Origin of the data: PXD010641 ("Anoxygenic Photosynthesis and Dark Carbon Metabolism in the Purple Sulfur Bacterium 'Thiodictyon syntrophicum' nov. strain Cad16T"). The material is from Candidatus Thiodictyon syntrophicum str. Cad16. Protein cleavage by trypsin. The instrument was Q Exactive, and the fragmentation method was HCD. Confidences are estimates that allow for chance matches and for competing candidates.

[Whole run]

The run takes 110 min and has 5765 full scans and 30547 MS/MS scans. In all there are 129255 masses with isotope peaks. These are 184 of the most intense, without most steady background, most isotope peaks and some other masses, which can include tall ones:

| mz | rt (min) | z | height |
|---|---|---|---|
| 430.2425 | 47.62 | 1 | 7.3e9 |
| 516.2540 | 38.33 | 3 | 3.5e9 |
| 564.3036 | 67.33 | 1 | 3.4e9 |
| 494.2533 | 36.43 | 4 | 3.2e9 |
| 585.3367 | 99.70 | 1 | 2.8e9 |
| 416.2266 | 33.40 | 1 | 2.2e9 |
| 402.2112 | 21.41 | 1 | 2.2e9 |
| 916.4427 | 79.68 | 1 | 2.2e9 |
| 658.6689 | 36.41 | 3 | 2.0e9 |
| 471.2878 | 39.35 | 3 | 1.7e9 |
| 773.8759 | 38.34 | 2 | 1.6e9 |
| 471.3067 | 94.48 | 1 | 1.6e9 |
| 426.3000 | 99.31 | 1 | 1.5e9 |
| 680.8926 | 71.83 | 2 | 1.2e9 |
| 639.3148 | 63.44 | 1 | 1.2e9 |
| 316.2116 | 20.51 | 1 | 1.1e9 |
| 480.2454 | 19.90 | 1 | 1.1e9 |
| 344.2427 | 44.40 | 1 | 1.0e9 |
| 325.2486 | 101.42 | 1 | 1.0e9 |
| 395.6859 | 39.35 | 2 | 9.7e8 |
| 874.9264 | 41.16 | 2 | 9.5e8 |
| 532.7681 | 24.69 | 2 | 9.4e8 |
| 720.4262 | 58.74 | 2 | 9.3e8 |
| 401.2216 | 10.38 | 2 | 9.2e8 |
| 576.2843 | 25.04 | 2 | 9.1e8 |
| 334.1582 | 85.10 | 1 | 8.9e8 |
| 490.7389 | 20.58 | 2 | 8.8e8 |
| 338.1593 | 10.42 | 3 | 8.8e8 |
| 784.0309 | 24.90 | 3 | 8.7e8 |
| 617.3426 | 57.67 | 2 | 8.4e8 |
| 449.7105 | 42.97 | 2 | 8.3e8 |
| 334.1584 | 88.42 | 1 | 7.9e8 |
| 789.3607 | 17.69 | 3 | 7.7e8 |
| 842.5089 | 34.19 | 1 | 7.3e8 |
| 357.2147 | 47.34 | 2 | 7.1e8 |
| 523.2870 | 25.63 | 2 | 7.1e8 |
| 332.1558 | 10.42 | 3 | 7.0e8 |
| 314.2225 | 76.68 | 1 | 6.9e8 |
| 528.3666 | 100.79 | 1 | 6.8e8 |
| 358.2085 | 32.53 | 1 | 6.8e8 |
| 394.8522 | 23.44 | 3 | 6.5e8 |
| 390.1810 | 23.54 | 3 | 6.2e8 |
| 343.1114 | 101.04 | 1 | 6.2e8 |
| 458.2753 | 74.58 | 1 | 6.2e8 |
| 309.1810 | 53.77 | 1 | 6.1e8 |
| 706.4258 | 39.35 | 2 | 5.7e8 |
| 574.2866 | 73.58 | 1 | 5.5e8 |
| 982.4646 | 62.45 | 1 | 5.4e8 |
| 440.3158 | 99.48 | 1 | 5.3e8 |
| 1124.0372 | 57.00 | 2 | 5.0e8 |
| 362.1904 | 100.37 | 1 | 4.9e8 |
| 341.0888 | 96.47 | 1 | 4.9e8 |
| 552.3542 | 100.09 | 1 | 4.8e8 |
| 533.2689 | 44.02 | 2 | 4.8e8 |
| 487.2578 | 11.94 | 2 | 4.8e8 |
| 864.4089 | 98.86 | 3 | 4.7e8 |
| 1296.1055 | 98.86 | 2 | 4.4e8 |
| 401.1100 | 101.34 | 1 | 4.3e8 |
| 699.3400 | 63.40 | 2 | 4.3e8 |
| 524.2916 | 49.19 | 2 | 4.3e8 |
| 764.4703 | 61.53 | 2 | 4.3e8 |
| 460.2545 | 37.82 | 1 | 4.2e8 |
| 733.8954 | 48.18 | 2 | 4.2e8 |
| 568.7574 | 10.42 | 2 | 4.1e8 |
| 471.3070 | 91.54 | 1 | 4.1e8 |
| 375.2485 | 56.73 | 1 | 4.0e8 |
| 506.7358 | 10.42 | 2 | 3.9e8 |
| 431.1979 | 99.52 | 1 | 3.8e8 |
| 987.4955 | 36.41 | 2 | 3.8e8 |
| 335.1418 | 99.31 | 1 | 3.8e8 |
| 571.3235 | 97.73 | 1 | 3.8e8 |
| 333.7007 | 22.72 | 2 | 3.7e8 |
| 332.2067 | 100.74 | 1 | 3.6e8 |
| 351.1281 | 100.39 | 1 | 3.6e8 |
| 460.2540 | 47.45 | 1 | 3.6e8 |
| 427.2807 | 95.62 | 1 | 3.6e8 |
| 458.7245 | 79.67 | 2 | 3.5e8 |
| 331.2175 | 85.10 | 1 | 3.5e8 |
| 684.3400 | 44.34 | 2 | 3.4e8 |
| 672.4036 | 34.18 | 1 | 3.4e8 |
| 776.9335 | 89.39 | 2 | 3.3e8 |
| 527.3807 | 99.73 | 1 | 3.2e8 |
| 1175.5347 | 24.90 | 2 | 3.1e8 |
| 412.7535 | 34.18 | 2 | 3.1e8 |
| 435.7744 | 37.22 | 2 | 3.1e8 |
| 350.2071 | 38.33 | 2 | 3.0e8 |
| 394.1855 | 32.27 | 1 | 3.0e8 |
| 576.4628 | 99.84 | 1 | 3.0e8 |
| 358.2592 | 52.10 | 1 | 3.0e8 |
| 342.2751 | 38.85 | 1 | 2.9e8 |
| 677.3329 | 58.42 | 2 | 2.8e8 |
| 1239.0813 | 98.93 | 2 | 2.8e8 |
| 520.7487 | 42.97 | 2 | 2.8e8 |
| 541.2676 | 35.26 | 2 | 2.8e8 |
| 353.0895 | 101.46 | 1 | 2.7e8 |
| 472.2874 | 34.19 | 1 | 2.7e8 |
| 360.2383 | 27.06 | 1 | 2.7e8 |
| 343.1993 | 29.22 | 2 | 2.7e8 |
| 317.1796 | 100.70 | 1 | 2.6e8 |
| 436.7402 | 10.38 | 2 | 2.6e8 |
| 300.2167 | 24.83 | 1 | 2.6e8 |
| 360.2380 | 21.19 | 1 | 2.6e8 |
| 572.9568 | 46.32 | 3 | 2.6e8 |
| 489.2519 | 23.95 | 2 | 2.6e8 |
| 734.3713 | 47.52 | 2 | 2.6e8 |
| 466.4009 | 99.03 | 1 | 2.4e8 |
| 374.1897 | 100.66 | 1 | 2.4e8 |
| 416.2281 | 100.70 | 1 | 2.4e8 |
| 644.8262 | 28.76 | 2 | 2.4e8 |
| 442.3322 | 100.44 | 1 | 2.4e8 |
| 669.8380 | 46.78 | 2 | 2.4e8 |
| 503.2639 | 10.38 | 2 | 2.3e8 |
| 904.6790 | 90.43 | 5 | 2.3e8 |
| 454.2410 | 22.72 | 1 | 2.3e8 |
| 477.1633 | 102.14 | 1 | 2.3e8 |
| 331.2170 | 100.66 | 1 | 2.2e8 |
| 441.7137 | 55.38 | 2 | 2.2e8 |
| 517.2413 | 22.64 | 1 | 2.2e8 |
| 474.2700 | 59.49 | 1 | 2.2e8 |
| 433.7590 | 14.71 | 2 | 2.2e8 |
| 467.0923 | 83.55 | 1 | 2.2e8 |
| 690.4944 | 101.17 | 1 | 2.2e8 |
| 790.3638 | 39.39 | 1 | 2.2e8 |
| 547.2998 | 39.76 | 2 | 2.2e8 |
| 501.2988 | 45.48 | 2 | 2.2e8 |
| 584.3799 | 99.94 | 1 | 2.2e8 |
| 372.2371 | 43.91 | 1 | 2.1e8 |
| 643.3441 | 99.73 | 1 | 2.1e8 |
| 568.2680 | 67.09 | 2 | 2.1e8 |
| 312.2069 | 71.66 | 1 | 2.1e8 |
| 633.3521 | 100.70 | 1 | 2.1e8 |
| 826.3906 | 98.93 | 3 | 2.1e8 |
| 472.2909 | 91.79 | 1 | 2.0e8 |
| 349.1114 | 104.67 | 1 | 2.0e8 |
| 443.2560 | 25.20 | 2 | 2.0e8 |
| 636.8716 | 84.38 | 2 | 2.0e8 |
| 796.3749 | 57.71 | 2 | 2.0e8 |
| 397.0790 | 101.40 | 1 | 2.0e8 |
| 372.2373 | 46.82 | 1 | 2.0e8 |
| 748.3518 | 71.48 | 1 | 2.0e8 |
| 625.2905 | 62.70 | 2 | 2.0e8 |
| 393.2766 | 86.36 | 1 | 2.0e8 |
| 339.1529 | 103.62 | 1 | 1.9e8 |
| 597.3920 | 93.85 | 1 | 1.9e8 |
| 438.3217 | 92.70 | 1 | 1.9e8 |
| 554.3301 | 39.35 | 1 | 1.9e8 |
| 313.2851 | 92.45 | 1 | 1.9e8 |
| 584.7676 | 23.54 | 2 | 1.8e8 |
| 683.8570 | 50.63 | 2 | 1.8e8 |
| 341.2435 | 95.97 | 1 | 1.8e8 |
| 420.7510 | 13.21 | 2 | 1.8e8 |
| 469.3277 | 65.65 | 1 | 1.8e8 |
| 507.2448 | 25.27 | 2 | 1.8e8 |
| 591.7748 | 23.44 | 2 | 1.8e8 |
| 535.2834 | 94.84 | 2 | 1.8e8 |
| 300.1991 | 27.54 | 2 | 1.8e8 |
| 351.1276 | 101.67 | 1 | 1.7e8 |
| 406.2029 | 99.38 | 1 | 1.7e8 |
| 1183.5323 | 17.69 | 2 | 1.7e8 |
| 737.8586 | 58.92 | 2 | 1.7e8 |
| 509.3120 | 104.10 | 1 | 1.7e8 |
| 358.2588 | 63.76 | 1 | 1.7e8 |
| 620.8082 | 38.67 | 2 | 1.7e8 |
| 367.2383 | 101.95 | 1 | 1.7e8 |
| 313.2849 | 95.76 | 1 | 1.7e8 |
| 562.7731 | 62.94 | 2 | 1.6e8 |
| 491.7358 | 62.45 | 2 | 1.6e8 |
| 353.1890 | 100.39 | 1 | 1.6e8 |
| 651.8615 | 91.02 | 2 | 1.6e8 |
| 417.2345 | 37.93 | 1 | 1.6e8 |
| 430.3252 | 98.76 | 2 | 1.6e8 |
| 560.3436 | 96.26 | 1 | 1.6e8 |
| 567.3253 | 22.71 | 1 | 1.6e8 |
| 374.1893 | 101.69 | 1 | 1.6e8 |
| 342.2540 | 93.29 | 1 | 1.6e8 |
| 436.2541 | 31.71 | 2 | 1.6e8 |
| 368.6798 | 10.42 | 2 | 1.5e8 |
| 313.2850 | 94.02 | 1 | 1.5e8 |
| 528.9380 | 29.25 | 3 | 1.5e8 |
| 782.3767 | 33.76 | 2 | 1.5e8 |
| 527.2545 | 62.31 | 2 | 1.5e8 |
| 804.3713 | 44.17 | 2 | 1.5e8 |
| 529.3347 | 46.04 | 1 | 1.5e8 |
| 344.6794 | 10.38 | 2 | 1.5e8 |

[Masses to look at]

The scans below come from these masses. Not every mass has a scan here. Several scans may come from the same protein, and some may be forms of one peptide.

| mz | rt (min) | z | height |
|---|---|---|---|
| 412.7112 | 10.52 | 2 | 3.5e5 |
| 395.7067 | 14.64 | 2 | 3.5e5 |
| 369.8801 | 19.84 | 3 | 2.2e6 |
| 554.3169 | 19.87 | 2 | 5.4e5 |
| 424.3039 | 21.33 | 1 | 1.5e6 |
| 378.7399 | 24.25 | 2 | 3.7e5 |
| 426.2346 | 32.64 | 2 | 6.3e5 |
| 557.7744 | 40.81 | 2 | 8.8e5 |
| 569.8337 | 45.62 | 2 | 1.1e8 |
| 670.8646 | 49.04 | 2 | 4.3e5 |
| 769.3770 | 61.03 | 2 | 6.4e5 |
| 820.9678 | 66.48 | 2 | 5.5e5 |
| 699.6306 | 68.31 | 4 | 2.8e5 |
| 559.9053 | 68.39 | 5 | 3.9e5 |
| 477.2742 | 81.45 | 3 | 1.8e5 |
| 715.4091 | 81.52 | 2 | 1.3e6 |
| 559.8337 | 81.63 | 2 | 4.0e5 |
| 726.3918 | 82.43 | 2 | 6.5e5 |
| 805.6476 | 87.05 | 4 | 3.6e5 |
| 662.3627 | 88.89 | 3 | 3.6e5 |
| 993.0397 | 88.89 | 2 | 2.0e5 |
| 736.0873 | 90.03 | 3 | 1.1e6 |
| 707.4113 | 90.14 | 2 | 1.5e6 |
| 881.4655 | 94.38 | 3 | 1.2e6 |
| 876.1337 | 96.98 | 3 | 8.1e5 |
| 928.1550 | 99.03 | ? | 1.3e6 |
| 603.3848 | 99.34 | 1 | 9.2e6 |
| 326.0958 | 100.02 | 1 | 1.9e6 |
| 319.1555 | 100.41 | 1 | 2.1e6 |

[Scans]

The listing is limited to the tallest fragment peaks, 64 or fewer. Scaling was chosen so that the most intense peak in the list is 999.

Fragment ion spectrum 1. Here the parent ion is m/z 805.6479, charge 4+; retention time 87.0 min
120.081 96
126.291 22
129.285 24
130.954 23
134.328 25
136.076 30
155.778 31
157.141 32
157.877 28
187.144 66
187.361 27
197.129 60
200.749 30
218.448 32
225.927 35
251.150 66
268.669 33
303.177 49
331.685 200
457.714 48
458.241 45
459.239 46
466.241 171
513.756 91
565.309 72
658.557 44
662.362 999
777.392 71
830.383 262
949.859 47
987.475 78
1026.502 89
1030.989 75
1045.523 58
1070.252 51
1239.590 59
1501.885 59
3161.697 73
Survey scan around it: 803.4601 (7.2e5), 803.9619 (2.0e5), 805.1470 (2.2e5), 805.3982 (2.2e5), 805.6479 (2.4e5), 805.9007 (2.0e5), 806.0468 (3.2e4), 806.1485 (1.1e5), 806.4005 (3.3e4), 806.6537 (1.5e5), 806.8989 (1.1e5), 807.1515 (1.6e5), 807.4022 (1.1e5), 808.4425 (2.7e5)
Putative peptide: no peptide assigned

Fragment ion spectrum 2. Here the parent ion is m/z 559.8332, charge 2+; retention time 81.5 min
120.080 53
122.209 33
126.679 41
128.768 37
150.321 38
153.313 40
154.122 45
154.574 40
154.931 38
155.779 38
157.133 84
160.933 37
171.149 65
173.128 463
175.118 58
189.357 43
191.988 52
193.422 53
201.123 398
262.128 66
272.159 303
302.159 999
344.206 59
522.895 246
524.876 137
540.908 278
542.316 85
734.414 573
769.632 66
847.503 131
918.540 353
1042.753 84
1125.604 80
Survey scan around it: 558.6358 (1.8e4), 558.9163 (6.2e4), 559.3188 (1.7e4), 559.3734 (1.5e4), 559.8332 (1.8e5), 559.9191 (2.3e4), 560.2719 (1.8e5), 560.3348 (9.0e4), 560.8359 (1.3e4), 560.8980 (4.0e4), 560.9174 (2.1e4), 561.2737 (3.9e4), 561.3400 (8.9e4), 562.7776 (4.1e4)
Putative peptide: SLAIGEFIIR, strong, 90%
Ions assigned:
120.080 53 Imm-F
122.209 33 ?
126.679 41 ?
128.768 37 ?
150.321 38 ?
153.313 40 ?
154.122 45 ?
154.574 40 ?
154.931 38 ?
155.779 38 ?
157.133 84 ?
160.933 37 ?
171.149 65 ?
173.128 463 a2
175.118 58 y1
189.357 43 ?
191.988 52 ?
193.422 53 ?
201.123 398 b2
262.128 66 ?
272.159 303 b3
302.159 999 ?
344.206 59 ?
522.895 246 ?
524.876 137 ?
540.908 278 ?
542.316 85 ?
734.414 573 y6
769.632 66 ?
847.503 131 y7
918.540 353 y8
1042.753 84 ?
1125.604 80 ?

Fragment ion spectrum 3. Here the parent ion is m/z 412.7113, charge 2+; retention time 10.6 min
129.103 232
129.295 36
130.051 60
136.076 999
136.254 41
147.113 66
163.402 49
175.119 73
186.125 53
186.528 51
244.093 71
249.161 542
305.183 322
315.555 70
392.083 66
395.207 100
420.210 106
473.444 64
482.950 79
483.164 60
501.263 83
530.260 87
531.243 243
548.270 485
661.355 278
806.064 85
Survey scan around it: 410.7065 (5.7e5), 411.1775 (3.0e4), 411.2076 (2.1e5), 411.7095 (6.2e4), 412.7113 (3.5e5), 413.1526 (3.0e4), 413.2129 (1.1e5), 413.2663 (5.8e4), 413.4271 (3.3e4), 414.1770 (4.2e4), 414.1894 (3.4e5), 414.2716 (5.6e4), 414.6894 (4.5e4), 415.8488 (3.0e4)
Putative peptide: YLQDTGK, very strong, 99%
Ions assigned:
129.103 232 y1-H2O
129.295 36 ?
130.051 60 ?
136.076 999 Imm-Y
136.254 41 ?
147.113 66 y1
163.402 49 ?
175.119 73 ?
186.125 53 y2-H2O
186.528 51 ?
244.093 71 int QD
249.161 542 a2
305.183 322 y3
315.555 70 ?
392.083 66 ?
395.207 100 ?
420.210 106 y4
473.444 64 ?
482.950 79 ?
483.164 60 ?
501.263 83 ?
530.260 87 y5-H2O
531.243 243 y5-NH3
548.270 485 y5
661.355 278 y6
806.064 85 ?

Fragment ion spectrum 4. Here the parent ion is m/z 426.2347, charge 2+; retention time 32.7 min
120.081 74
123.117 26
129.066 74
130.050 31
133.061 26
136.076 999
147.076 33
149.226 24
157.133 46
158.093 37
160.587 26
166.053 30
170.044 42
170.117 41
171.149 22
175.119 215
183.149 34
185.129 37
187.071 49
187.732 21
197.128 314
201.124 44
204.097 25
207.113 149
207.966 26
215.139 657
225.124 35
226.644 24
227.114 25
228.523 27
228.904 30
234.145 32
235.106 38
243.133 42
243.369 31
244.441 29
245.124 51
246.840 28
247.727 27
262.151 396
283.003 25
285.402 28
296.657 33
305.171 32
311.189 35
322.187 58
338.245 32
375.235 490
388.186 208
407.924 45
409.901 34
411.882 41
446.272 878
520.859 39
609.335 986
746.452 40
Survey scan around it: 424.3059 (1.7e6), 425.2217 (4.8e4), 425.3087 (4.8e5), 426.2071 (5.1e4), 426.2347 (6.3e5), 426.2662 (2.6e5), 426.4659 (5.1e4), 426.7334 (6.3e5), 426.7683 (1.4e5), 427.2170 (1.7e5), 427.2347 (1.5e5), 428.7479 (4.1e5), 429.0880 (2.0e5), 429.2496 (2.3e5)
Putative peptide: EIYAISR, very strong, 99%
Ions assigned:
120.081 74 ?
123.117 26 ?
129.066 74 ?
130.050 31 ?
133.061 26 ?
136.076 999 Imm-Y
147.076 33 ?
149.226 24 ?
157.133 46 int AI-CO
158.093 37 y1-NH3
160.587 26 ?
166.053 30 ?
170.044 42 ?
170.117 41 ?
171.149 22 ?
175.119 215 y1
183.149 34 ?
185.129 37 int AI
187.071 49 ?
187.732 21 ?
197.128 314 ?
201.124 44 int IS
204.097 25 ?
207.113 149 int YA-CO
207.966 26 ?
215.139 657 a2
225.124 35 b2-H2O
226.644 24 ?
227.114 25 ?
228.523 27 ?
228.904 30 ?
234.145 32 ?
235.106 38 int YA
243.133 42 b2
243.369 31 ?
244.441 29 ?
245.124 51 y2-NH3
246.840 28 ?
247.727 27 ?
262.151 396 y2
283.003 25 ?
285.402 28 ?
296.657 33 y5-NH3^2
305.171 32 y5^2
311.189 35 ?
322.187 58 ?
338.245 32 ?
375.235 490 y3
388.186 208 b3-H2O
407.924 45 ?
409.901 34 ?
411.882 41 ?
446.272 878 y4
520.859 39 ?
609.335 986 y5
746.452 40 ?

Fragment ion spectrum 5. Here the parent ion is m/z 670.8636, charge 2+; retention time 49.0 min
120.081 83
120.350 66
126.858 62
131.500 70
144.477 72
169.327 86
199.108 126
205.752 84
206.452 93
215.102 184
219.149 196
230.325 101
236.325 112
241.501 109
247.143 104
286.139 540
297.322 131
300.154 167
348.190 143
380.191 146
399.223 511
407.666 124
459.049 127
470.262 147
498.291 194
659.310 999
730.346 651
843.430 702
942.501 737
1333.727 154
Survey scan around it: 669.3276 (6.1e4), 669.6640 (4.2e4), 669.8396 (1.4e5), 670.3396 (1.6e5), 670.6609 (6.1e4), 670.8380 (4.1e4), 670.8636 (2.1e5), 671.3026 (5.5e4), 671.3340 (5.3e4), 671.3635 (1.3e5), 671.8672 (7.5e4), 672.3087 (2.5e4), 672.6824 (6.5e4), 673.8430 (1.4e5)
Putative peptide: VDAIVIAPGDSQR, very strong, 99%
Ions assigned:
120.081 83 ?
120.350 66 ?
126.858 62 ?
131.500 70 ?
144.477 72 ?
169.327 86 ?
199.108 126 ?
205.752 84 ?
206.452 93 ?
215.102 184 b2
219.149 196 ?
230.325 101 ?
236.325 112 ?
241.501 109 ?
247.143 104 ?
286.139 540 b3
297.322 131 ?
300.154 167 int DAI
348.190 143 ?
380.191 146 ?
399.223 511 b4
407.666 124 ?
459.049 127 ?
470.262 147 ?
498.291 194 b5
659.310 999 y6
730.346 651 y7
843.430 702 y8
942.501 737 y9
1333.727 154 ?

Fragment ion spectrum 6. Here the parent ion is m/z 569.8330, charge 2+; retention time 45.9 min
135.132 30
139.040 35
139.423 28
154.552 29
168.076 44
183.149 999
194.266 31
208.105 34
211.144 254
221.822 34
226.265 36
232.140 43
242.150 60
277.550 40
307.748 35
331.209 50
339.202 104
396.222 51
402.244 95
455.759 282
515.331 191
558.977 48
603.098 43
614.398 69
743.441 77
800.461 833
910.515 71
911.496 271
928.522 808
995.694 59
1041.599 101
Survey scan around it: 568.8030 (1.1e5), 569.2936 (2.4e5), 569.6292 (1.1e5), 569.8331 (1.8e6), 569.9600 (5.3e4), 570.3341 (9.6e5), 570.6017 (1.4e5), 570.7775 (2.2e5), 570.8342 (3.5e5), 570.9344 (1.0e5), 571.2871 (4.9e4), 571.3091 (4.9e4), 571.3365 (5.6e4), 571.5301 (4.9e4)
Putative peptide: unassigned

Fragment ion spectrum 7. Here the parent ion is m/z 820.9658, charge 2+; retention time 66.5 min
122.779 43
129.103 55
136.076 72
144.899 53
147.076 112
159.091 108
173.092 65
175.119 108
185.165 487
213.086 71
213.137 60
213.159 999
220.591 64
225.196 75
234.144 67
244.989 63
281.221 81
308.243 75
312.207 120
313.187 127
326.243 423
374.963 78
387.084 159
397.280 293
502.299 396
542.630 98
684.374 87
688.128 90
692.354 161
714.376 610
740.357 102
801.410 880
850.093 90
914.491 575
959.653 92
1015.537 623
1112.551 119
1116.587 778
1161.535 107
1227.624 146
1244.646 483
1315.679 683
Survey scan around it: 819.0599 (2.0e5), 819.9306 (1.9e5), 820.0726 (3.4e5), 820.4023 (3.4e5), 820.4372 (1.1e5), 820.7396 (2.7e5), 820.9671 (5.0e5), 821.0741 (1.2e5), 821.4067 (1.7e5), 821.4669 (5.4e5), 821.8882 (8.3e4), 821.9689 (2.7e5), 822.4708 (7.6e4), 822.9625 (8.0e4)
Putative peptide: VLIAQTTLSPDVVER, very strong, 99%
Ions assigned:
122.779 43 ?
129.103 55 ?
136.076 72 ?
144.899 53 ?
147.076 112 ?
159.091 108 ?
173.092 65 ?
175.119 108 y1
185.165 487 a2
213.086 71 int PD
213.137 60 ?
213.159 999 b2
220.591 64 ?
225.196 75 ?
234.144 67 ?
244.989 63 ?
281.221 81 ?
308.243 75 ?
312.207 120 ?
313.187 127 int IAQ
326.243 423 b3
374.963 78 ?
387.084 159 ?
397.280 293 b4
502.299 396 y4
542.630 98 ?
684.374 87 ?
688.128 90 ?
692.354 161 ?
714.376 610 y6
740.357 102 ?
801.410 880 y7
850.093 90 ?
914.491 575 y8
959.653 92 ?
1015.537 623 y9
1112.551 119 ?
1116.587 778 y10
1161.535 107 ?
1227.624 146 y11-NH3
1244.646 483 y11
1315.679 683 y12

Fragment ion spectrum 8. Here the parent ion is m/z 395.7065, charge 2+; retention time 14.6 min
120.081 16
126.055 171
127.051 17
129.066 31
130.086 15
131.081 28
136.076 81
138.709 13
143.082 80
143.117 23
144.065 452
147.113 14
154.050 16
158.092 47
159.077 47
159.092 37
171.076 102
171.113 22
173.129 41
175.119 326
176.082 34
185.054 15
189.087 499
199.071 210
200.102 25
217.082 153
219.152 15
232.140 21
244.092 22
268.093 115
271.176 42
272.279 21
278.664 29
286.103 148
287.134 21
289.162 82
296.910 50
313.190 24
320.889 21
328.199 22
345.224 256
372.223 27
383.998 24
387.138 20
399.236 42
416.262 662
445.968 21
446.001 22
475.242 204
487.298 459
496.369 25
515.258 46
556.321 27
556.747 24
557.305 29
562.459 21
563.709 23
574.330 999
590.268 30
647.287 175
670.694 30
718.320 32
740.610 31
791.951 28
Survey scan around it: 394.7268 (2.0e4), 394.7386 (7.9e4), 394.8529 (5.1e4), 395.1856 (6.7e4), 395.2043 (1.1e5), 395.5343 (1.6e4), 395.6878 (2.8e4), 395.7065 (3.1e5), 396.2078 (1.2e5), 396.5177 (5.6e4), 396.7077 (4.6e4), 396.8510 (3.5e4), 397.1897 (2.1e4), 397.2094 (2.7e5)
Putative peptide: DTSAAGLR, very strong, 99%
Ions assigned:
120.081 16 ?
126.055 171 ?
127.051 17 ?
129.066 31 int AG
130.086 15 ?
131.081 28 int SA-CO
136.076 81 ?
138.709 13 ?
143.082 80 ?
143.117 23 int GL-CO
144.065 452 ?
147.113 14 ?
154.050 16 ?
158.092 47 y1-NH3
159.077 47 int SA
159.092 37 ?
171.076 102 ?
171.113 22 int GL
173.129 41 ?
175.119 326 y1
176.082 34 ?
185.054 15 ?
189.087 499 a2
199.071 210 b2-H2O
200.102 25 ?
217.082 153 b2
219.152 15 ?
232.140 21 ?
244.092 22 ?
268.093 115 ?
271.176 42 y2-NH3
272.279 21 ?
278.664 29 y6-H2O^2
286.103 148 b3-H2O
287.134 21 int SAAG
289.162 82 ?
296.910 50 ?
313.190 24 int AAGL
320.889 21 ?
328.199 22 y3-NH3
345.224 256 y3
372.223 27 ?
383.998 24 ?
387.138 20 ?
399.236 42 y4-NH3
416.262 662 y4
445.968 21 ?
446.001 22 ?
475.242 204 ?
487.298 459 y5
496.369 25 ?
515.258 46 ?
556.321 27 y6-H2O
556.747 24 ?
557.305 29 y6-NH3
562.459 21 ?
563.709 23 ?
574.330 999 y6
590.268 30 ?
647.287 175 ?
670.694 30 ?
718.320 32 ?
740.610 31 ?
791.951 28 ?
Likely co-fragmented peptide: AAGDWGGR/2 at m/z 395.19, with b2 143.082, b3 200.102, y2 232.140, y3 289.162, y4 475.242, y5 590.268, y6 647.287

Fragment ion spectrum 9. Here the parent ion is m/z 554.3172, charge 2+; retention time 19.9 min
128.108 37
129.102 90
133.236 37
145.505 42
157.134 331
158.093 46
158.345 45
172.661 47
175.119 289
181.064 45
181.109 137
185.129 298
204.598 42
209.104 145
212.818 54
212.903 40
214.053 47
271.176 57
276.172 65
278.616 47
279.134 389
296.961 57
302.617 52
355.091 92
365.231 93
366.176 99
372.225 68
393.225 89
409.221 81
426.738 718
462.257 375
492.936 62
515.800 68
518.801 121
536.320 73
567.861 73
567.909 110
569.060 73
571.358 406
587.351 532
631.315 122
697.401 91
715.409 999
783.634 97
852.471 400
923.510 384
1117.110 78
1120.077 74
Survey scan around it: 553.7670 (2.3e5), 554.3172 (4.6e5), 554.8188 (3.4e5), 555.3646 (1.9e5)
Putative peptide: ALAHQGEILR, very strong, 99%
Ions assigned:
128.108 37 ?
129.102 90 ?
133.236 37 ?
145.505 42 ?
157.134 331 a2
158.093 46 y1-NH3
158.345 45 ?
172.661 47 ?
175.119 289 y1
181.064 45 ?
181.109 137 int AH-CO
185.129 298 b2
204.598 42 ?
209.104 145 int AH
212.818 54 ?
212.903 40 ?
214.053 47 ?
271.176 57 y2-NH3
276.172 65 ?
278.616 47 ?
279.134 389 ?
296.961 57 ?
302.617 52 ?
355.091 92 ?
365.231 93 a4
366.176 99 ?
372.225 68 ?
393.225 89 b4
409.221 81 ?
426.738 718 y7^2
462.257 375 y8^2
492.936 62 ?
515.800 68 ?
518.801 121 y9^2
536.320 73 ?
567.861 73 ?
567.909 110 ?
569.060 73 ?
571.358 406 ?
587.351 532 y5
631.315 122 ?
697.401 91 y6-H2O
715.409 999 y6
783.634 97 ?
852.471 400 y7
923.510 384 y8
1117.110 78 ?
1120.077 74 ?

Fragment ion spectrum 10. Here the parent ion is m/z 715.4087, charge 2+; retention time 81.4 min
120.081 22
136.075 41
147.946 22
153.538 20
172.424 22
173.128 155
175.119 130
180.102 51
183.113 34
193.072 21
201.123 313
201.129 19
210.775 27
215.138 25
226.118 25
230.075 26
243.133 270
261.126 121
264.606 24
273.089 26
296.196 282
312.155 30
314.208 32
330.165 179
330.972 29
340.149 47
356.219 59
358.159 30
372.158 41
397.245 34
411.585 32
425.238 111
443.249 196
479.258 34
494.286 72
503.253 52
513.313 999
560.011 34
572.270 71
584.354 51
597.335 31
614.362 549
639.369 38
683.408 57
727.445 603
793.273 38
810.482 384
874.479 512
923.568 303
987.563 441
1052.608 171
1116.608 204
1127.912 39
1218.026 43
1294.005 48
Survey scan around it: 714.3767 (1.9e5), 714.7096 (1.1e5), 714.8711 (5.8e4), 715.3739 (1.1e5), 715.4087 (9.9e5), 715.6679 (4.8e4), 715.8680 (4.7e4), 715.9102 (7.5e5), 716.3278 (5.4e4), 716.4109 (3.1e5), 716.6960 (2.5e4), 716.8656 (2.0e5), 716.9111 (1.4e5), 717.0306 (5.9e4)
Putative peptide: LSLELM(ox)LTPQLR, very strong, 99%
Ions assigned:
120.081 22 ?
136.075 41 ?
147.946 22 ?
153.538 20 ?
172.424 22 ?
173.128 155 a2
175.119 130 y1
180.102 51 ?
183.113 34 b2-H2O
193.072 21 ?
201.123 313 b2
201.129 19 ?
210.775 27 ?
215.138 25 int LT
226.118 25 int PQ
230.075 26 ?
243.133 270 int LE
261.126 121 int LM(ox)
264.606 24 ?
273.089 26 ?
296.196 282 b3-H2O
312.155 30 int SLE-H2O
314.208 32 b3
330.165 179 int SLE
330.972 29 ?
340.149 47 ?
356.219 59 int LEL
358.159 30 ?
372.158 41 ?
397.245 34 ?
411.585 32 ?
425.238 111 b4-H2O
443.249 196 b4
479.258 34 ?
494.286 72 y8^2
503.253 52 int LELM(ox)
513.313 999 y4
560.011 34 ?
572.270 71 ?
584.354 51 ?
597.335 31 y5-NH3
614.362 549 y5
639.369 38 b6-CH4SO
683.408 57 parent-CH4SO^2
727.445 603 y6
793.273 38 ?
810.482 384 y7-CH4SO
874.479 512 y7
923.568 303 y8-CH4SO
987.563 441 y8
1052.608 171 y9-CH4SO
1116.608 204 y9
1127.912 39 ?
1218.026 43 ?
1294.005 48 ?

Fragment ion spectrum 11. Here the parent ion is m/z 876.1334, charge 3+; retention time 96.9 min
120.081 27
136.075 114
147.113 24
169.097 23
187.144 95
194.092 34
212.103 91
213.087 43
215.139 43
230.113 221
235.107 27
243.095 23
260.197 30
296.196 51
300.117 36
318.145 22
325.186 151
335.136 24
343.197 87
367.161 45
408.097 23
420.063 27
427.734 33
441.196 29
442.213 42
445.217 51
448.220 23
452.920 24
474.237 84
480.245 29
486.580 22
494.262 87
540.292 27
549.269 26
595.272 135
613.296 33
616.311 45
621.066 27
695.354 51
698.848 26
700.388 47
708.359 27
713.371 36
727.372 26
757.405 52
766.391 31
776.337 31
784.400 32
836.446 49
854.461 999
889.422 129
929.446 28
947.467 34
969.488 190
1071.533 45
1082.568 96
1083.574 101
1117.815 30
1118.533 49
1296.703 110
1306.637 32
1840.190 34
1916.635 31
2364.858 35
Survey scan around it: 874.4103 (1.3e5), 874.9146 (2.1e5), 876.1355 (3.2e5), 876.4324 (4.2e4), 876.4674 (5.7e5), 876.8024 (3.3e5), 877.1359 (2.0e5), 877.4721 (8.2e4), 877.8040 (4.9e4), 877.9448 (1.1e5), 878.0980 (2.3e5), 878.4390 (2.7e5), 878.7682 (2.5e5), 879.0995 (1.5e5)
Putative peptide: QTIPAMAAYGNLVTILDPGPDLDLK, very strong, 99%
Ions assigned:
120.081 27 ?
136.075 114 Imm-Y
147.113 24 y1
169.097 23 int PA
187.144 95 int TI-CO
194.092 34 ?
212.103 91 b2-H2O
213.087 43 b2-NH3
215.139 43 int TI
230.113 221 b2
235.107 27 int AY
243.095 23 ?
260.197 30 y2
296.196 51 ?
300.117 36 ?
318.145 22 ?
325.186 151 b3-H2O
335.136 24 int YGN
343.197 87 b3
367.161 45 int DPGP
408.097 23 ?
420.063 27 ?
427.734 33 y8^2
441.196 29 int PDLD
442.213 42 int PAMAA
445.217 51 ?
448.220 23 int YGNL
452.920 24 ?
474.237 84 ?
480.245 29 int PGPDL
486.580 22 ?
494.262 87 b5-NH3
540.292 27 ?
549.269 26 ?
595.272 135 int PGPDLD
613.296 33 ?
616.311 45 ?
621.066 27 ?
695.354 51 b7-H2O
698.848 26 ?
700.388 47 y6
708.359 27 ?
713.371 36 b7
727.372 26 ?
757.405 52 y7
766.391 31 b8-H2O
776.337 31 ?
784.400 32 b8
836.446 49 y8-H2O
854.461 999 y8
889.422 129 ?
929.446 28 b9-H2O
947.467 34 b9
969.488 190 y9
1071.533 45 ?
1082.568 96 y10
1083.574 101 y10+i
1117.815 30 ?
1118.533 49 b11
1296.703 110 y12
1306.637 32 ?
1840.190 34 ?
1916.635 31 ?
2364.858 35 ?

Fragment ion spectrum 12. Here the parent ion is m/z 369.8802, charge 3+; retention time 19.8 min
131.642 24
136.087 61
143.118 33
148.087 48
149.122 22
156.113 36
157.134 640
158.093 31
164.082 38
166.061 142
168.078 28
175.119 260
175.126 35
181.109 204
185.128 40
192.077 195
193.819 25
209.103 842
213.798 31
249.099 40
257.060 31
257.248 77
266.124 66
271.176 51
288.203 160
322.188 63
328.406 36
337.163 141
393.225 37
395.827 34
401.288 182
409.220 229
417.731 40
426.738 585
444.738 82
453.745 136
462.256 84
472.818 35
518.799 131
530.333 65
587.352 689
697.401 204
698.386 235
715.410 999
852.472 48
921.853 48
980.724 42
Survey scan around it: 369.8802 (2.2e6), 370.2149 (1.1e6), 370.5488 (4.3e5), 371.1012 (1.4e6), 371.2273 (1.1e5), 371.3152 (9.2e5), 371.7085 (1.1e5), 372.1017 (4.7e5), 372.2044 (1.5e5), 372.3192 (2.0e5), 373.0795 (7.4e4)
The same neutral mass as scan 9, at another charge and at about the same time. Shared peaks include scan 9's b4, y1, y5, y6, y7, y7^2, y8^2 and y9^2.
Putative peptide: ALAHQGEILR, very strong, 99%
Ions assigned:
131.642 24 ?
136.087 61 ?
143.118 33 ?
148.087 48 ?
149.122 22 ?
156.113 36 ?
157.134 640 a2
158.093 31 y1-NH3
164.082 38 ?
166.061 142 ?
168.078 28 ?
175.119 260 y1
175.126 35 ?
181.109 204 int AH-CO
185.128 40 b2
192.077 195 ?
193.819 25 ?
209.103 842 int AH
213.798 31 ?
249.099 40 ?
257.060 31 ?
257.248 77 ?
266.124 66 int HQ
271.176 51 y2-NH3
288.203 160 y2
322.188 63 int LAH
328.406 36 ?
337.163 141 int AHQ
393.225 37 b4
395.827 34 ?
401.288 182 y3
409.220 229 ?
417.731 40 y7-H2O^2
426.738 585 y7^2
444.738 82 ?
453.745 136 y8-NH3^2
462.256 84 y8^2
472.818 35 ?
518.799 131 y9^2
530.333 65 y4
587.352 689 y5
697.401 204 y6-H2O
698.386 235 y6-NH3
715.410 999 y6
852.472 48 y7
921.853 48 ?
980.724 42 ?

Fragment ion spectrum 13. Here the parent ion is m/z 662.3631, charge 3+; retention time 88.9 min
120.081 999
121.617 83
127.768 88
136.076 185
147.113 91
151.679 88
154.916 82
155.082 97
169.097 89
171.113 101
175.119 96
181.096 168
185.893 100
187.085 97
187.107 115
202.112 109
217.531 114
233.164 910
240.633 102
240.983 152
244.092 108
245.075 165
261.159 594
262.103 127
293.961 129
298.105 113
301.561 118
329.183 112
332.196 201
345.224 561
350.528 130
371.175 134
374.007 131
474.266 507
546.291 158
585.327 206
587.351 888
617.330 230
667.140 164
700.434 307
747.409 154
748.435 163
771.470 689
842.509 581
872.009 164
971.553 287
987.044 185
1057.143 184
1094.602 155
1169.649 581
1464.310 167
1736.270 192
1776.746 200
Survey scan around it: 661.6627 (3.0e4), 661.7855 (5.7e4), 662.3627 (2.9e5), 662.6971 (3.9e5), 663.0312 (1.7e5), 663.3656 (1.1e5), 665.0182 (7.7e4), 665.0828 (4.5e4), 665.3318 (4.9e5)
Putative peptide: FLAADVAQPTEAAIIEGIR, very strong, 99%
Ions assigned:
120.081 999 Imm-F
121.617 83 ?
127.768 88 ?
136.076 185 ?
147.113 91 ?
151.679 88 ?
154.916 82 ?
155.082 97 ?
169.097 89 ?
171.113 101 int VA
175.119 96 y1
181.096 168 ?
185.893 100 ?
187.085 97 ?
187.107 115 ?
202.112 109 ?
217.531 114 ?
233.164 910 a2
240.633 102 ?
240.983 152 ?
244.092 108 ?
245.075 165 ?
261.159 594 b2
262.103 127 ?
293.961 129 ?
298.105 113 ?
301.561 118 ?
329.183 112 ?
332.196 201 b3
345.224 561 y3
350.528 130 ?
371.175 134 ?
374.007 131 ?
474.266 507 y4
546.291 158 ?
585.327 206 y11^2
587.351 888 y5
617.330 230 b6
667.140 164 ?
700.434 307 y6
747.409 154 ?
748.435 163 ?
771.470 689 y7
842.509 581 y8
872.009 164 ?
971.553 287 y9
987.044 185 ?
1057.143 184 ?
1094.602 155 ?
1169.649 581 y11
1464.310 167 ?
1736.270 192 ?
1776.746 200 ?

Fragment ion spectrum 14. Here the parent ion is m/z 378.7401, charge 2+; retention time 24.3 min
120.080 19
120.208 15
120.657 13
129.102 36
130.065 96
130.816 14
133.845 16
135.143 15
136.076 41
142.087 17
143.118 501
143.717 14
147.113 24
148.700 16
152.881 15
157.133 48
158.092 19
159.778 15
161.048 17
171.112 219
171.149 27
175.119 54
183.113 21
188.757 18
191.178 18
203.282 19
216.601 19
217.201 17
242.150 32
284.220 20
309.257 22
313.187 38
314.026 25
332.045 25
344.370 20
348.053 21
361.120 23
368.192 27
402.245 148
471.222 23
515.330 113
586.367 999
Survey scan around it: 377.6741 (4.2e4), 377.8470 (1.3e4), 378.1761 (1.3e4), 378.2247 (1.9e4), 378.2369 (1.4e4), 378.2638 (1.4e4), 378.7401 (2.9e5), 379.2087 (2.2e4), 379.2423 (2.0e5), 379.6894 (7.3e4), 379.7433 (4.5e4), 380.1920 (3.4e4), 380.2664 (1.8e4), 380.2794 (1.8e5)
Putative peptide: unknown

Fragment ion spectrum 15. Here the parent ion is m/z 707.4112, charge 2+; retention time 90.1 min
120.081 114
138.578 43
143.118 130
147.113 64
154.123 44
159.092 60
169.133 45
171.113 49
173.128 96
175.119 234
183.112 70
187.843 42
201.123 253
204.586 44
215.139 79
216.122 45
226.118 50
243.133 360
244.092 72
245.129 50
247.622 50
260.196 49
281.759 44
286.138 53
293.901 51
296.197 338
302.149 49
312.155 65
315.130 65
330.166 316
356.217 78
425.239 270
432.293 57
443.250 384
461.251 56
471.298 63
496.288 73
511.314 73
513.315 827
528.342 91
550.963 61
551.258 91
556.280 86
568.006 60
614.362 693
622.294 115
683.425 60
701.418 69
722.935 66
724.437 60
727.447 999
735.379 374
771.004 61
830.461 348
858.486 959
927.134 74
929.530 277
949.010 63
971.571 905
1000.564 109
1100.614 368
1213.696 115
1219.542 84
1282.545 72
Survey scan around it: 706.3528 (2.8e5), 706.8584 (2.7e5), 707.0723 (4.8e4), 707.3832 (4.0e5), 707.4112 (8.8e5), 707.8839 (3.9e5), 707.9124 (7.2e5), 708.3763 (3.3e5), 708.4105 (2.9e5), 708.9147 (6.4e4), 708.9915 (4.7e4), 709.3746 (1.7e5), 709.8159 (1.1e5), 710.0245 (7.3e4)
Relative to scan 10, the neutral mass is about 15.99 Da lighter. The peaks in common include that scan's b2, b4, y1, y4, y5 and y6. Shifted by that mass: that scan's y7 to 858.486, y8 to 971.571, y9 to 1100.614.
Putative peptide: LSLELMLTPQLR, very strong, 99%
Ions assigned:
120.081 114 ?
138.578 43 ?
143.118 130 ?
147.113 64 ?
154.123 44 ?
159.092 60 ?
169.133 45 ?
171.113 49 ?
173.128 96 a2
175.119 234 y1
183.112 70 b2-H2O
187.843 42 ?
201.123 253 b2
204.586 44 ?
215.139 79 int LT
216.122 45 ?
226.118 50 int PQ
243.133 360 int LE
244.092 72 ?
245.129 50 ?
247.622 50 ?
260.196 49 ?
281.759 44 ?
286.138 53 ?
293.901 51 ?
296.197 338 b3-H2O
302.149 49 ?
312.155 65 int SLE-H2O
315.130 65 ?
330.166 316 int SLE
356.217 78 int LEL
425.239 270 b4-H2O
432.293 57 ?
443.250 384 b4
461.251 56 ?
471.298 63 ?
496.288 73 y4-NH3
511.314 73 ?
513.315 827 y4
528.342 91 ?
550.963 61 ?
551.258 91 ?
556.280 86 ?
568.006 60 ?
614.362 693 y5
622.294 115 ?
683.425 60 ?
701.418 69 ?
722.935 66 ?
724.437 60 ?
727.447 999 y6
735.379 374 ?
771.004 61 ?
830.461 348 ?
858.486 959 y7
927.134 74 ?
929.530 277 ?
949.010 63 ?
971.571 905 y8
1000.564 109 ?
1100.614 368 y9
1213.696 115 y10
1219.542 84 ?
1282.545 72 ?
Likely co-fragmented peptide: GIDQAVEAAVAELK/2 at m/z 707.38, with y1 147.113, b2 171.113, y2 260.196, b3 286.138, y7 701.418, y8 830.461, y9 929.530, y10 1000.564

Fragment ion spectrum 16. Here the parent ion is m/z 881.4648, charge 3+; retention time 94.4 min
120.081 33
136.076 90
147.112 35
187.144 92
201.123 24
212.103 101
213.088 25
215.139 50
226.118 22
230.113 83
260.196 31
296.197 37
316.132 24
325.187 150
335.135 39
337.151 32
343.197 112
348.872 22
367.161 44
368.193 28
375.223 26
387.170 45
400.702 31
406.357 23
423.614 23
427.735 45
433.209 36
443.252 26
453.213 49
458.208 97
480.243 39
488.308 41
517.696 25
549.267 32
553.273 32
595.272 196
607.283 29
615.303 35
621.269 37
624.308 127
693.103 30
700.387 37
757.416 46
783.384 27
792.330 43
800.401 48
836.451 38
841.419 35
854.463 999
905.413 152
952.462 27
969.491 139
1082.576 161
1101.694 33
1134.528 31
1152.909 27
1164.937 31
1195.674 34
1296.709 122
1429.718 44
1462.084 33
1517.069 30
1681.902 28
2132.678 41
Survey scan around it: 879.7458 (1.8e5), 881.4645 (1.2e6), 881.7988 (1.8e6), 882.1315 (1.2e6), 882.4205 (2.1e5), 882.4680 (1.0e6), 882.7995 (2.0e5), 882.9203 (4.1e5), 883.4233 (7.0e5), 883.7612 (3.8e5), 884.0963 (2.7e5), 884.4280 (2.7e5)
Relative to scan 11, the neutral mass is about 15.99 Da heavier. Shared peaks include scan 11's y2, y6, y7, y8, y8^2, y9, y10 and y12. Moved by the same mass: that scan's b8 to 800.401, b11 to 1134.528.
Putative peptide: QTIPAM(ox)AAYGNLVTILDPGPDLDLK, very strong, 99%
Ions assigned:
120.081 33 ?
136.076 90 Imm-Y
147.112 35 y1
187.144 92 int TI-CO
201.123 24 int VT
212.103 101 b2-H2O
213.088 25 b2-NH3
215.139 50 int TI
226.118 22 ?
230.113 83 b2
260.196 31 y2
296.197 37 ?
316.132 24 int PAM(ox)
325.187 150 b3-H2O
335.135 39 int YGN
337.151 32 ?
343.197 112 b3
348.872 22 ?
367.161 44 int DPGP
368.193 28 ?
375.223 26 y3
387.170 45 int PAM(ox)A
400.702 31 ?
406.357 23 ?
423.614 23 ?
427.735 45 y8^2
433.209 36 ?
443.252 26 int TILD
453.213 49 ?
458.208 97 int PAM(ox)AA
480.243 39 int PGPDL
488.308 41 y4
517.696 25 ?
549.267 32 ?
553.273 32 ?
595.272 196 int PGPDLD
607.283 29 ?
615.303 35 ?
621.269 37 int PAM(ox)AAY
624.308 127 ?
693.103 30 ?
700.387 37 y6
757.416 46 y7
783.384 27 ?
792.330 43 ?
800.401 48 b8
836.451 38 y8-H2O
841.419 35 ?
854.463 999 y8
905.413 152 ?
952.462 27 y9-NH3
969.491 139 y9
1082.576 161 y10
1101.694 33 ?
1134.528 31 b11
1152.909 27 ?
1164.937 31 ?
1195.674 34 y11
1296.709 122 y12
1429.718 44 b14-H2O
1462.084 33 ?
1517.069 30 ?
1681.902 28 ?
2132.678 41 ?

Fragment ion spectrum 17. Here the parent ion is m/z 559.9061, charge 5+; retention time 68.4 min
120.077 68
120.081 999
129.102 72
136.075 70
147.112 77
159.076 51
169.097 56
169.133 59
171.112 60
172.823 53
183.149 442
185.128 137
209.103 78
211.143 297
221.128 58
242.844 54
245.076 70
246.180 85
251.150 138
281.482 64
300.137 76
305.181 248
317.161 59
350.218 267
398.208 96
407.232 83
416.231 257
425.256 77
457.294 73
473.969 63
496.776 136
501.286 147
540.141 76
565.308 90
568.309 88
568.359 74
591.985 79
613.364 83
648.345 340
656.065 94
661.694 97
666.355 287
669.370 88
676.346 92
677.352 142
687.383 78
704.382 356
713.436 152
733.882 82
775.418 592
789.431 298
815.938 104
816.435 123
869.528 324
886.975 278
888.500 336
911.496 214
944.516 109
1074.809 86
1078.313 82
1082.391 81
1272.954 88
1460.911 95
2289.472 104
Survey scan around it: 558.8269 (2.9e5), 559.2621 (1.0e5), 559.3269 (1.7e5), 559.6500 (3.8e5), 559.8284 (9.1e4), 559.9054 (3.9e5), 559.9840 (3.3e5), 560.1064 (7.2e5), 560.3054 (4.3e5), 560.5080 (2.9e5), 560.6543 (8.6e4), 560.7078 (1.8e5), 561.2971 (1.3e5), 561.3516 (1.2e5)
Putative peptide: IHVSQTFPLAAAAQAHQLLEAGHVTGK, strong, 90%
Ions assigned:
120.077 68 ?
120.081 999 Imm-F
129.102 72 y1-H2O
136.075 70 ?
147.112 77 y1
159.076 51 ?
169.097 56 ?
169.133 59 ?
171.112 60 ?
172.823 53 ?
183.149 442 ?
185.128 137 ?
209.103 78 ?
211.143 297 ?
221.128 58 ?
242.844 54 ?
245.076 70 ?
246.180 85 ?
251.150 138 b2
281.482 64 ?
300.137 76 ?
305.181 248 y3
317.161 59 ?
350.218 267 b3
398.208 96 b7-H2O^2
407.232 83 ?
416.231 257 ?
425.256 77 ?
457.294 73 ?
473.969 63 ?
496.776 136 ?
501.286 147 ?
540.141 76 ?
565.308 90 b5
568.309 88 y11-NH3^2
568.359 74 ?
591.985 79 ?
613.364 83 ?
648.345 340 b6-H2O
656.065 94 ?
661.694 97 y20^3
666.355 287 b6
669.370 88 y7
676.346 92 ?
677.352 142 ?
687.383 78 ?
704.382 356 ?
713.436 152 ?
733.882 82 ?
775.418 592 ?
789.431 298 ?
815.938 104 y16^2
816.435 123 y16^2+i
869.528 324 ?
886.975 278 y18^2
888.500 336 ?
911.496 214 y9
944.516 109 ?
1074.809 86 ?
1078.313 82 ?
1082.391 81 ?
1272.954 88 ?
1460.911 95 ?
2289.472 104 ?

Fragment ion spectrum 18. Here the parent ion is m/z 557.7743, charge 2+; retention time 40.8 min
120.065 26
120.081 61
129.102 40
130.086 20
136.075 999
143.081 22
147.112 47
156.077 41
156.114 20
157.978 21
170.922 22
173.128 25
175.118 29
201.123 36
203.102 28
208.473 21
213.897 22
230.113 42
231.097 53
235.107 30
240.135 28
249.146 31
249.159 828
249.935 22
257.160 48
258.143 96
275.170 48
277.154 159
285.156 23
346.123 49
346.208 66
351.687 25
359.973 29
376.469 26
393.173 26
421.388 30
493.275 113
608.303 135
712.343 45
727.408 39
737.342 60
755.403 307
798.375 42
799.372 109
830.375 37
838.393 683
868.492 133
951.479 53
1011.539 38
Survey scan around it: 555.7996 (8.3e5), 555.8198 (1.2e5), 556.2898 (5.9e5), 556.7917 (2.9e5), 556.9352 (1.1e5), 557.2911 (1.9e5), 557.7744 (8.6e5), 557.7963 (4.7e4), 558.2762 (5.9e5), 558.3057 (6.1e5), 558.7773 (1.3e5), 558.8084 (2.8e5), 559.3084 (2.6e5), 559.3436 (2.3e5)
Putative peptide: YLTEDFAQK, very strong, 99%
Ions assigned:
120.065 26 ?
120.081 61 Imm-F
129.102 40 y1-H2O
130.086 20 y1-NH3
136.075 999 Imm-Y
143.081 22 ?
147.112 47 y1
156.077 41 ?
156.114 20 ?
157.978 21 ?
170.922 22 ?
173.128 25 ?
175.118 29 ?
201.123 36 ?
203.102 28 int TE-CO
208.473 21 ?
213.897 22 ?
230.113 42 ?
231.097 53 int TE
235.107 30 ?
240.135 28 ?
249.146 31 ?
249.159 828 a2
249.935 22 ?
257.160 48 y2-H2O
258.143 96 y2-NH3
275.170 48 y2
277.154 159 b2
285.156 23 ?
346.123 49 int TED
346.208 66 y3
351.687 25 ?
359.973 29 ?
376.469 26 ?
393.173 26 ?
421.388 30 ?
493.275 113 y4
608.303 135 y5
712.343 45 ?
727.408 39 ?
737.342 60 y6
755.403 307 ?
798.375 42 ?
799.372 109 ?
830.375 37 ?
838.393 683 y7
868.492 133 ?
951.479 53 y8
1011.539 38 ?

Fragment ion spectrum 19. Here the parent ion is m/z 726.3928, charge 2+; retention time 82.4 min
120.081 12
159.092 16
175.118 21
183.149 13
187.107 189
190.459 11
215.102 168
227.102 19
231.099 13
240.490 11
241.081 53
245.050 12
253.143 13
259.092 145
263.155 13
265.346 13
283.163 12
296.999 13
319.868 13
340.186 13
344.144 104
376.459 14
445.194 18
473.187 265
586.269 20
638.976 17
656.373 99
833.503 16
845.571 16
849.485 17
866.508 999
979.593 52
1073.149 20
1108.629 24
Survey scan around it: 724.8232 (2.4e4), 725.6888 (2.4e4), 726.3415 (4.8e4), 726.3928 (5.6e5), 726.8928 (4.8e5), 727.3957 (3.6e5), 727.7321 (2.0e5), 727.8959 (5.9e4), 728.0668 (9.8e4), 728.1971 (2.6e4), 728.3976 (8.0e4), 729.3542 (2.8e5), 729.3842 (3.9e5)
Putative peptide: DVEEIPLPEIAAR, very strong, 99%
Ions assigned:
120.081 12 ?
159.092 16 ?
175.118 21 y1
183.149 13 ?
187.107 189 a2
190.459 11 ?
215.102 168 b2
227.102 19 int PE
231.099 13 int EE-CO
240.490 11 ?
241.081 53 int EE-H2O
245.050 12 ?
253.143 13 ?
259.092 145 int EE
263.155 13 ?
265.346 13 ?
283.163 12 ?
296.999 13 ?
319.868 13 ?
340.186 13 int EIP
344.144 104 b3
376.459 14 ?
445.194 18 a4
473.187 265 b4
586.269 20 b5
638.976 17 ?
656.373 99 y6
833.503 16 ?
845.571 16 ?
849.485 17 y8-NH3
866.508 999 y8
979.593 52 y9
1073.149 20 ?
1108.629 24 y10

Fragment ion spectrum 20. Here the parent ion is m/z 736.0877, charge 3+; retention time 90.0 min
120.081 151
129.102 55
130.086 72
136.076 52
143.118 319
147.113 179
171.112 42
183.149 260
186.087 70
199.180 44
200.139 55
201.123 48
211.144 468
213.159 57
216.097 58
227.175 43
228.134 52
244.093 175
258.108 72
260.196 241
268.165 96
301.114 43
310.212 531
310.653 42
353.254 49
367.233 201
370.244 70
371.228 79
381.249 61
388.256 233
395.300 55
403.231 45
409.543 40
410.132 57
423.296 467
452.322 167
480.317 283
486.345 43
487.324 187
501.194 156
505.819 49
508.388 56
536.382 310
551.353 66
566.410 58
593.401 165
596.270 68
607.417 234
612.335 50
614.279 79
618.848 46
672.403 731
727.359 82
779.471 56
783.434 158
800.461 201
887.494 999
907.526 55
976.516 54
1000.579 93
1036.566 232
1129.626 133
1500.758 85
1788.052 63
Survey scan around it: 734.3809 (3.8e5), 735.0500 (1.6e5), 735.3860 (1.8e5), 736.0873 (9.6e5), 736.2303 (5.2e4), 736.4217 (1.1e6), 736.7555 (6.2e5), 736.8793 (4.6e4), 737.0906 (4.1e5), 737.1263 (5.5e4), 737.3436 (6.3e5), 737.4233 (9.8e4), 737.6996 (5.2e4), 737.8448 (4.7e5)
Putative peptide: GIPLVIIAGDQELSQGQVQLK, very strong, 99%
Ions assigned:
120.081 151 ?
129.102 55 y1-H2O
130.086 72 y1-NH3
136.076 52 ?
143.118 319 a2
147.113 179 y1
171.112 42 b2
183.149 260 int IP-CO
186.087 70 int QG
199.180 44 int II-CO
200.139 55 int QV-CO
201.123 48 int LS
211.144 468 int IP
213.159 57 int LV
216.097 58 int SQ
227.175 43 int II
228.134 52 int QV
244.093 175 int DQ
258.108 72 int QE
260.196 241 y2
268.165 96 b3
301.114 43 int GDQ
310.212 531 int PLV
310.653 42 ?
353.254 49 a4
367.233 201 ?
370.244 70 y3-H2O
371.228 79 y3-NH3
381.249 61 b4
388.256 233 y3
395.300 55 ?
403.231 45 ?
409.543 40 ?
410.132 57 ?
423.296 467 int IPLV
452.322 167 a5
480.317 283 b5
486.345 43 ?
487.324 187 y4
501.194 156 ?
505.819 49 ?
508.388 56 ?
536.382 310 int PLVII
551.353 66 ?
566.410 58 ?
593.401 165 b6
596.270 68 ?
607.417 234 int PLVIIA
612.335 50 ?
614.279 79 ?
618.848 46 ?
672.403 731 y6
727.359 82 ?
779.471 56 ?
783.434 158 y7-NH3
800.461 201 y7
887.494 999 y8
907.526 55 ?
976.516 54 ?
1000.579 93 y9
1036.566 232 ?
1129.626 133 y10
1500.758 85 y14
1788.052 63 ?

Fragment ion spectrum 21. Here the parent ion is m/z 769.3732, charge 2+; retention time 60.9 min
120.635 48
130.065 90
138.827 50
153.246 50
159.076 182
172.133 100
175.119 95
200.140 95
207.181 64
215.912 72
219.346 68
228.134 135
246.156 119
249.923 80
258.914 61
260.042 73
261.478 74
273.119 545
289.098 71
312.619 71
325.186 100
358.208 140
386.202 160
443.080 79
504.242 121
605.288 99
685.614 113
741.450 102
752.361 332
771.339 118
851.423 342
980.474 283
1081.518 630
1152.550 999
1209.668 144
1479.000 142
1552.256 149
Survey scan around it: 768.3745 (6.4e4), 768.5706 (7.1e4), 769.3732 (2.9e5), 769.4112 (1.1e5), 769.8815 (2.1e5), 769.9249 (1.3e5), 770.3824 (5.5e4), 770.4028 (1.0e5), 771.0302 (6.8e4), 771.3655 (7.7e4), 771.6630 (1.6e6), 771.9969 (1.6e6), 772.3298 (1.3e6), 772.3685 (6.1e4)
Putative peptide: SANIATEVFTEEAR, strong, 90%
Ions assigned:
120.635 48 ?
130.065 90 ?
138.827 50 ?
153.246 50 ?
159.076 182 b2
172.133 100 ?
175.119 95 y1
200.140 95 int NI-CO
207.181 64 ?
215.912 72 ?
219.346 68 ?
228.134 135 int NI
246.156 119 y2
249.923 80 ?
258.914 61 ?
260.042 73 ?
261.478 74 ?
273.119 545 b3
289.098 71 ?
312.619 71 ?
325.186 100 ?
358.208 140 a4
386.202 160 b4
443.080 79 ?
504.242 121 y4
605.288 99 y5
685.614 113 ?
741.450 102 ?
752.361 332 y6
771.339 118 ?
851.423 342 y7
980.474 283 y8
1081.518 630 y9
1152.550 999 y10
1209.668 144 ?
1479.000 142 ?
1552.256 149 ?

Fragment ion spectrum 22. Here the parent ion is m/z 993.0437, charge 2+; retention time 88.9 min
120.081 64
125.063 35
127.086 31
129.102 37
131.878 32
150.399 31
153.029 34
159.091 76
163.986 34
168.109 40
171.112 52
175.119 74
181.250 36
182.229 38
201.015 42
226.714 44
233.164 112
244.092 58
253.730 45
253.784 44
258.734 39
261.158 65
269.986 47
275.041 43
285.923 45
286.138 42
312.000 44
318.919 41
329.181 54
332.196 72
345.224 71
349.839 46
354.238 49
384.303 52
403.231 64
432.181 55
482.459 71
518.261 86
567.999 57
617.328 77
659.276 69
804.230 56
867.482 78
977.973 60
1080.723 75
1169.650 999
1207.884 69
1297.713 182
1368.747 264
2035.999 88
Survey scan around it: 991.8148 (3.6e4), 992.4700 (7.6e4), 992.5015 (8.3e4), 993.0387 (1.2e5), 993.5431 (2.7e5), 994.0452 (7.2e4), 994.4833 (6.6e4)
Same neutral mass as scan 13, in a different charge state and at about the same time. Shared peaks include scan 13's b2, b3, b6, y1, y3 and y11.
Putative peptide: FLAADVAQPTEAAIIEGIR, very strong, 99%
Ions assigned:
120.081 64 Imm-F
125.063 35 ?
127.086 31 ?
129.102 37 ?
131.878 32 ?
150.399 31 ?
153.029 34 ?
159.091 76 ?
163.986 34 ?
168.109 40 ?
171.112 52 int VA
175.119 74 y1
181.250 36 ?
182.229 38 ?
201.015 42 ?
226.714 44 ?
233.164 112 a2
244.092 58 ?
253.730 45 ?
253.784 44 ?
258.734 39 ?
261.158 65 b2
269.986 47 ?
275.041 43 ?
285.923 45 ?
286.138 42 int ADV
312.000 44 ?
318.919 41 ?
329.181 54 ?
332.196 72 b3
345.224 71 y3
349.839 46 ?
354.238 49 ?
384.303 52 ?
403.231 64 b4
432.181 55 ?
482.459 71 ?
518.261 86 b5
567.999 57 ?
617.328 77 b6
659.276 69 ?
804.230 56 ?
867.482 78 ?
977.973 60 ?
1080.723 75 ?
1169.650 999 y11
1207.884 69 ?
1297.713 182 y12
1368.747 264 y13
2035.999 88 ?

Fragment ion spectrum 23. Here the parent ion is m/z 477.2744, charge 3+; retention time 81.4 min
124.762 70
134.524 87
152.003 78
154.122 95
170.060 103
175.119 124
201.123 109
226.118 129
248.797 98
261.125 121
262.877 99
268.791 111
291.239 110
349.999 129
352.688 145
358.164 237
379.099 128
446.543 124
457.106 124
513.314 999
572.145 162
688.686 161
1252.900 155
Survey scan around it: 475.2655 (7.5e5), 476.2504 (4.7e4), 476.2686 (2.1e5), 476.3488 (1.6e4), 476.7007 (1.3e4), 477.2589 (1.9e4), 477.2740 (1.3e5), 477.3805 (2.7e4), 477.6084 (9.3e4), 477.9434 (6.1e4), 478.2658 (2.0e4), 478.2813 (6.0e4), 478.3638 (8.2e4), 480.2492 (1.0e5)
Same neutral mass as scan 10, at another charge and at about the same time. Recurring here: that scan's b2, y1 and y4.
Putative peptide: LSLELM(ox)LTPQLR, strong, 90%
Ions assigned:
124.762 70 ?
134.524 87 ?
152.003 78 ?
154.122 95 ?
170.060 103 ?
175.119 124 y1
201.123 109 b2
226.118 129 ?
248.797 98 ?
261.125 121 ?
262.877 99 ?
268.791 111 ?
291.239 110 ?
349.999 129 ?
352.688 145 ?
358.164 237 ?
379.099 128 ?
446.543 124 ?
457.106 124 ?
513.314 999 y4
572.145 162 ?
688.686 161 ?
1252.900 155 ?

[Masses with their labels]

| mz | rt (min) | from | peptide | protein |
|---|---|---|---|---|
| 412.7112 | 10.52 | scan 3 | YLQDTGK | Sugar ABC transporter substrate-binding protein (A0A2K8U2Y4) |
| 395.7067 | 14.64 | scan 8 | DTSAAGLR | hisS |
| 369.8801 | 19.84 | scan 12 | ALAHQGEILR | Alcohol dehydrogenase (A0A2K8U2A2) |
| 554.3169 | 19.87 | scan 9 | ALAHQGEILR | Alcohol dehydrogenase (A0A2K8U2A2) |
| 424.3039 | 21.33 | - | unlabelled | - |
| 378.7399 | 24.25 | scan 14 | unlabelled | - |
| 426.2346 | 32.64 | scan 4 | EIYAISR | hisS |
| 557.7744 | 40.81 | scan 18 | YLTEDFAQK | hisS |
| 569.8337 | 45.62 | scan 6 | unlabelled | - |
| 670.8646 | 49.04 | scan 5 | VDAIVIAPGDSQR | Sugar ABC transporter substrate-binding protein (A0A2K8U2Y4) |
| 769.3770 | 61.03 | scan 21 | SANIATEVFTEEAR | hisS |
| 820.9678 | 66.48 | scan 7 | VLIAQTTLSPDVVER | hisS |
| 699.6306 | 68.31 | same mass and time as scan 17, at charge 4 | IHVSQTFPLAAAAQAHQLLEAGHVTGK | Alcohol dehydrogenase (A0A2K8U2A2) |
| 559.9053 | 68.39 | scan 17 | IHVSQTFPLAAAAQAHQLLEAGHVTGK | Alcohol dehydrogenase (A0A2K8U2A2) |
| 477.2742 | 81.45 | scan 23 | LSLELM(ox)LTPQLR | Alcohol dehydrogenase (A0A2K8U2A2) |
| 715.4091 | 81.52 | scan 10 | LSLELM(ox)LTPQLR | Alcohol dehydrogenase (A0A2K8U2A2) |
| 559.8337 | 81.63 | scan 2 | SLAIGEFIIR | hisS |
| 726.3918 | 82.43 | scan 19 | DVEEIPLPEIAAR | hisS |
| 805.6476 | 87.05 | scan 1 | unlabelled | - |
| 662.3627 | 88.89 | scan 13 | FLAADVAQPTEAAIIEGIR | Sugar ABC transporter substrate-binding protein (A0A2K8U2Y4) |
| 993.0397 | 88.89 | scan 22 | FLAADVAQPTEAAIIEGIR | Sugar ABC transporter substrate-binding protein (A0A2K8U2Y4) |
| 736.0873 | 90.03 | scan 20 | GIPLVIIAGDQELSQGQVQLK | hisS |
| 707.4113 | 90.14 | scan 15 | LSLELMLTPQLR | Alcohol dehydrogenase (A0A2K8U2A2) |
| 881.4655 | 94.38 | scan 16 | QTIPAM(ox)AAYGNLVTILDPGPDLDLK | Alcohol dehydrogenase (A0A2K8U2A2) |
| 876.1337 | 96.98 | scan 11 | QTIPAMAAYGNLVTILDPGPDLDLK | Alcohol dehydrogenase (A0A2K8U2A2) |
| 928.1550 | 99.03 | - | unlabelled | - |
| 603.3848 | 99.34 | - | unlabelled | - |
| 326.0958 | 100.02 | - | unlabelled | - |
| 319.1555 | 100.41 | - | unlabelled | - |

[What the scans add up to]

- Scans 2, 4, 7, 8, 18, 19, 20 and 21: 8 peptides of Histidine--tRNA ligase (hisS, A0A2K8U300, Candidatus Thiodictyon). These scans cover residues 70-76, 169-178, 197-204, 220-234, 391-404 and 416-458 of its 473 residues.
- Scans 3, 5, 13 and 22: 3 peptides of Sugar ABC transporter substrate-binding protein (THSYN_02195, A0A2K8U2Y4, Candidatus Thiodictyon). These scans cover residues 104-116, 168-186 and 254-260 of its 328 residues.
- Scans 9, 10, 11, 12, 15, 16, 17 and 23: 4 peptides of Alcohol dehydrogenase (THSYN_01175, A0A2K8U2A2, Candidatus Thiodictyon). These scans cover residues 229-253, 262-273, 278-287 and 300-326 of its 332 residues.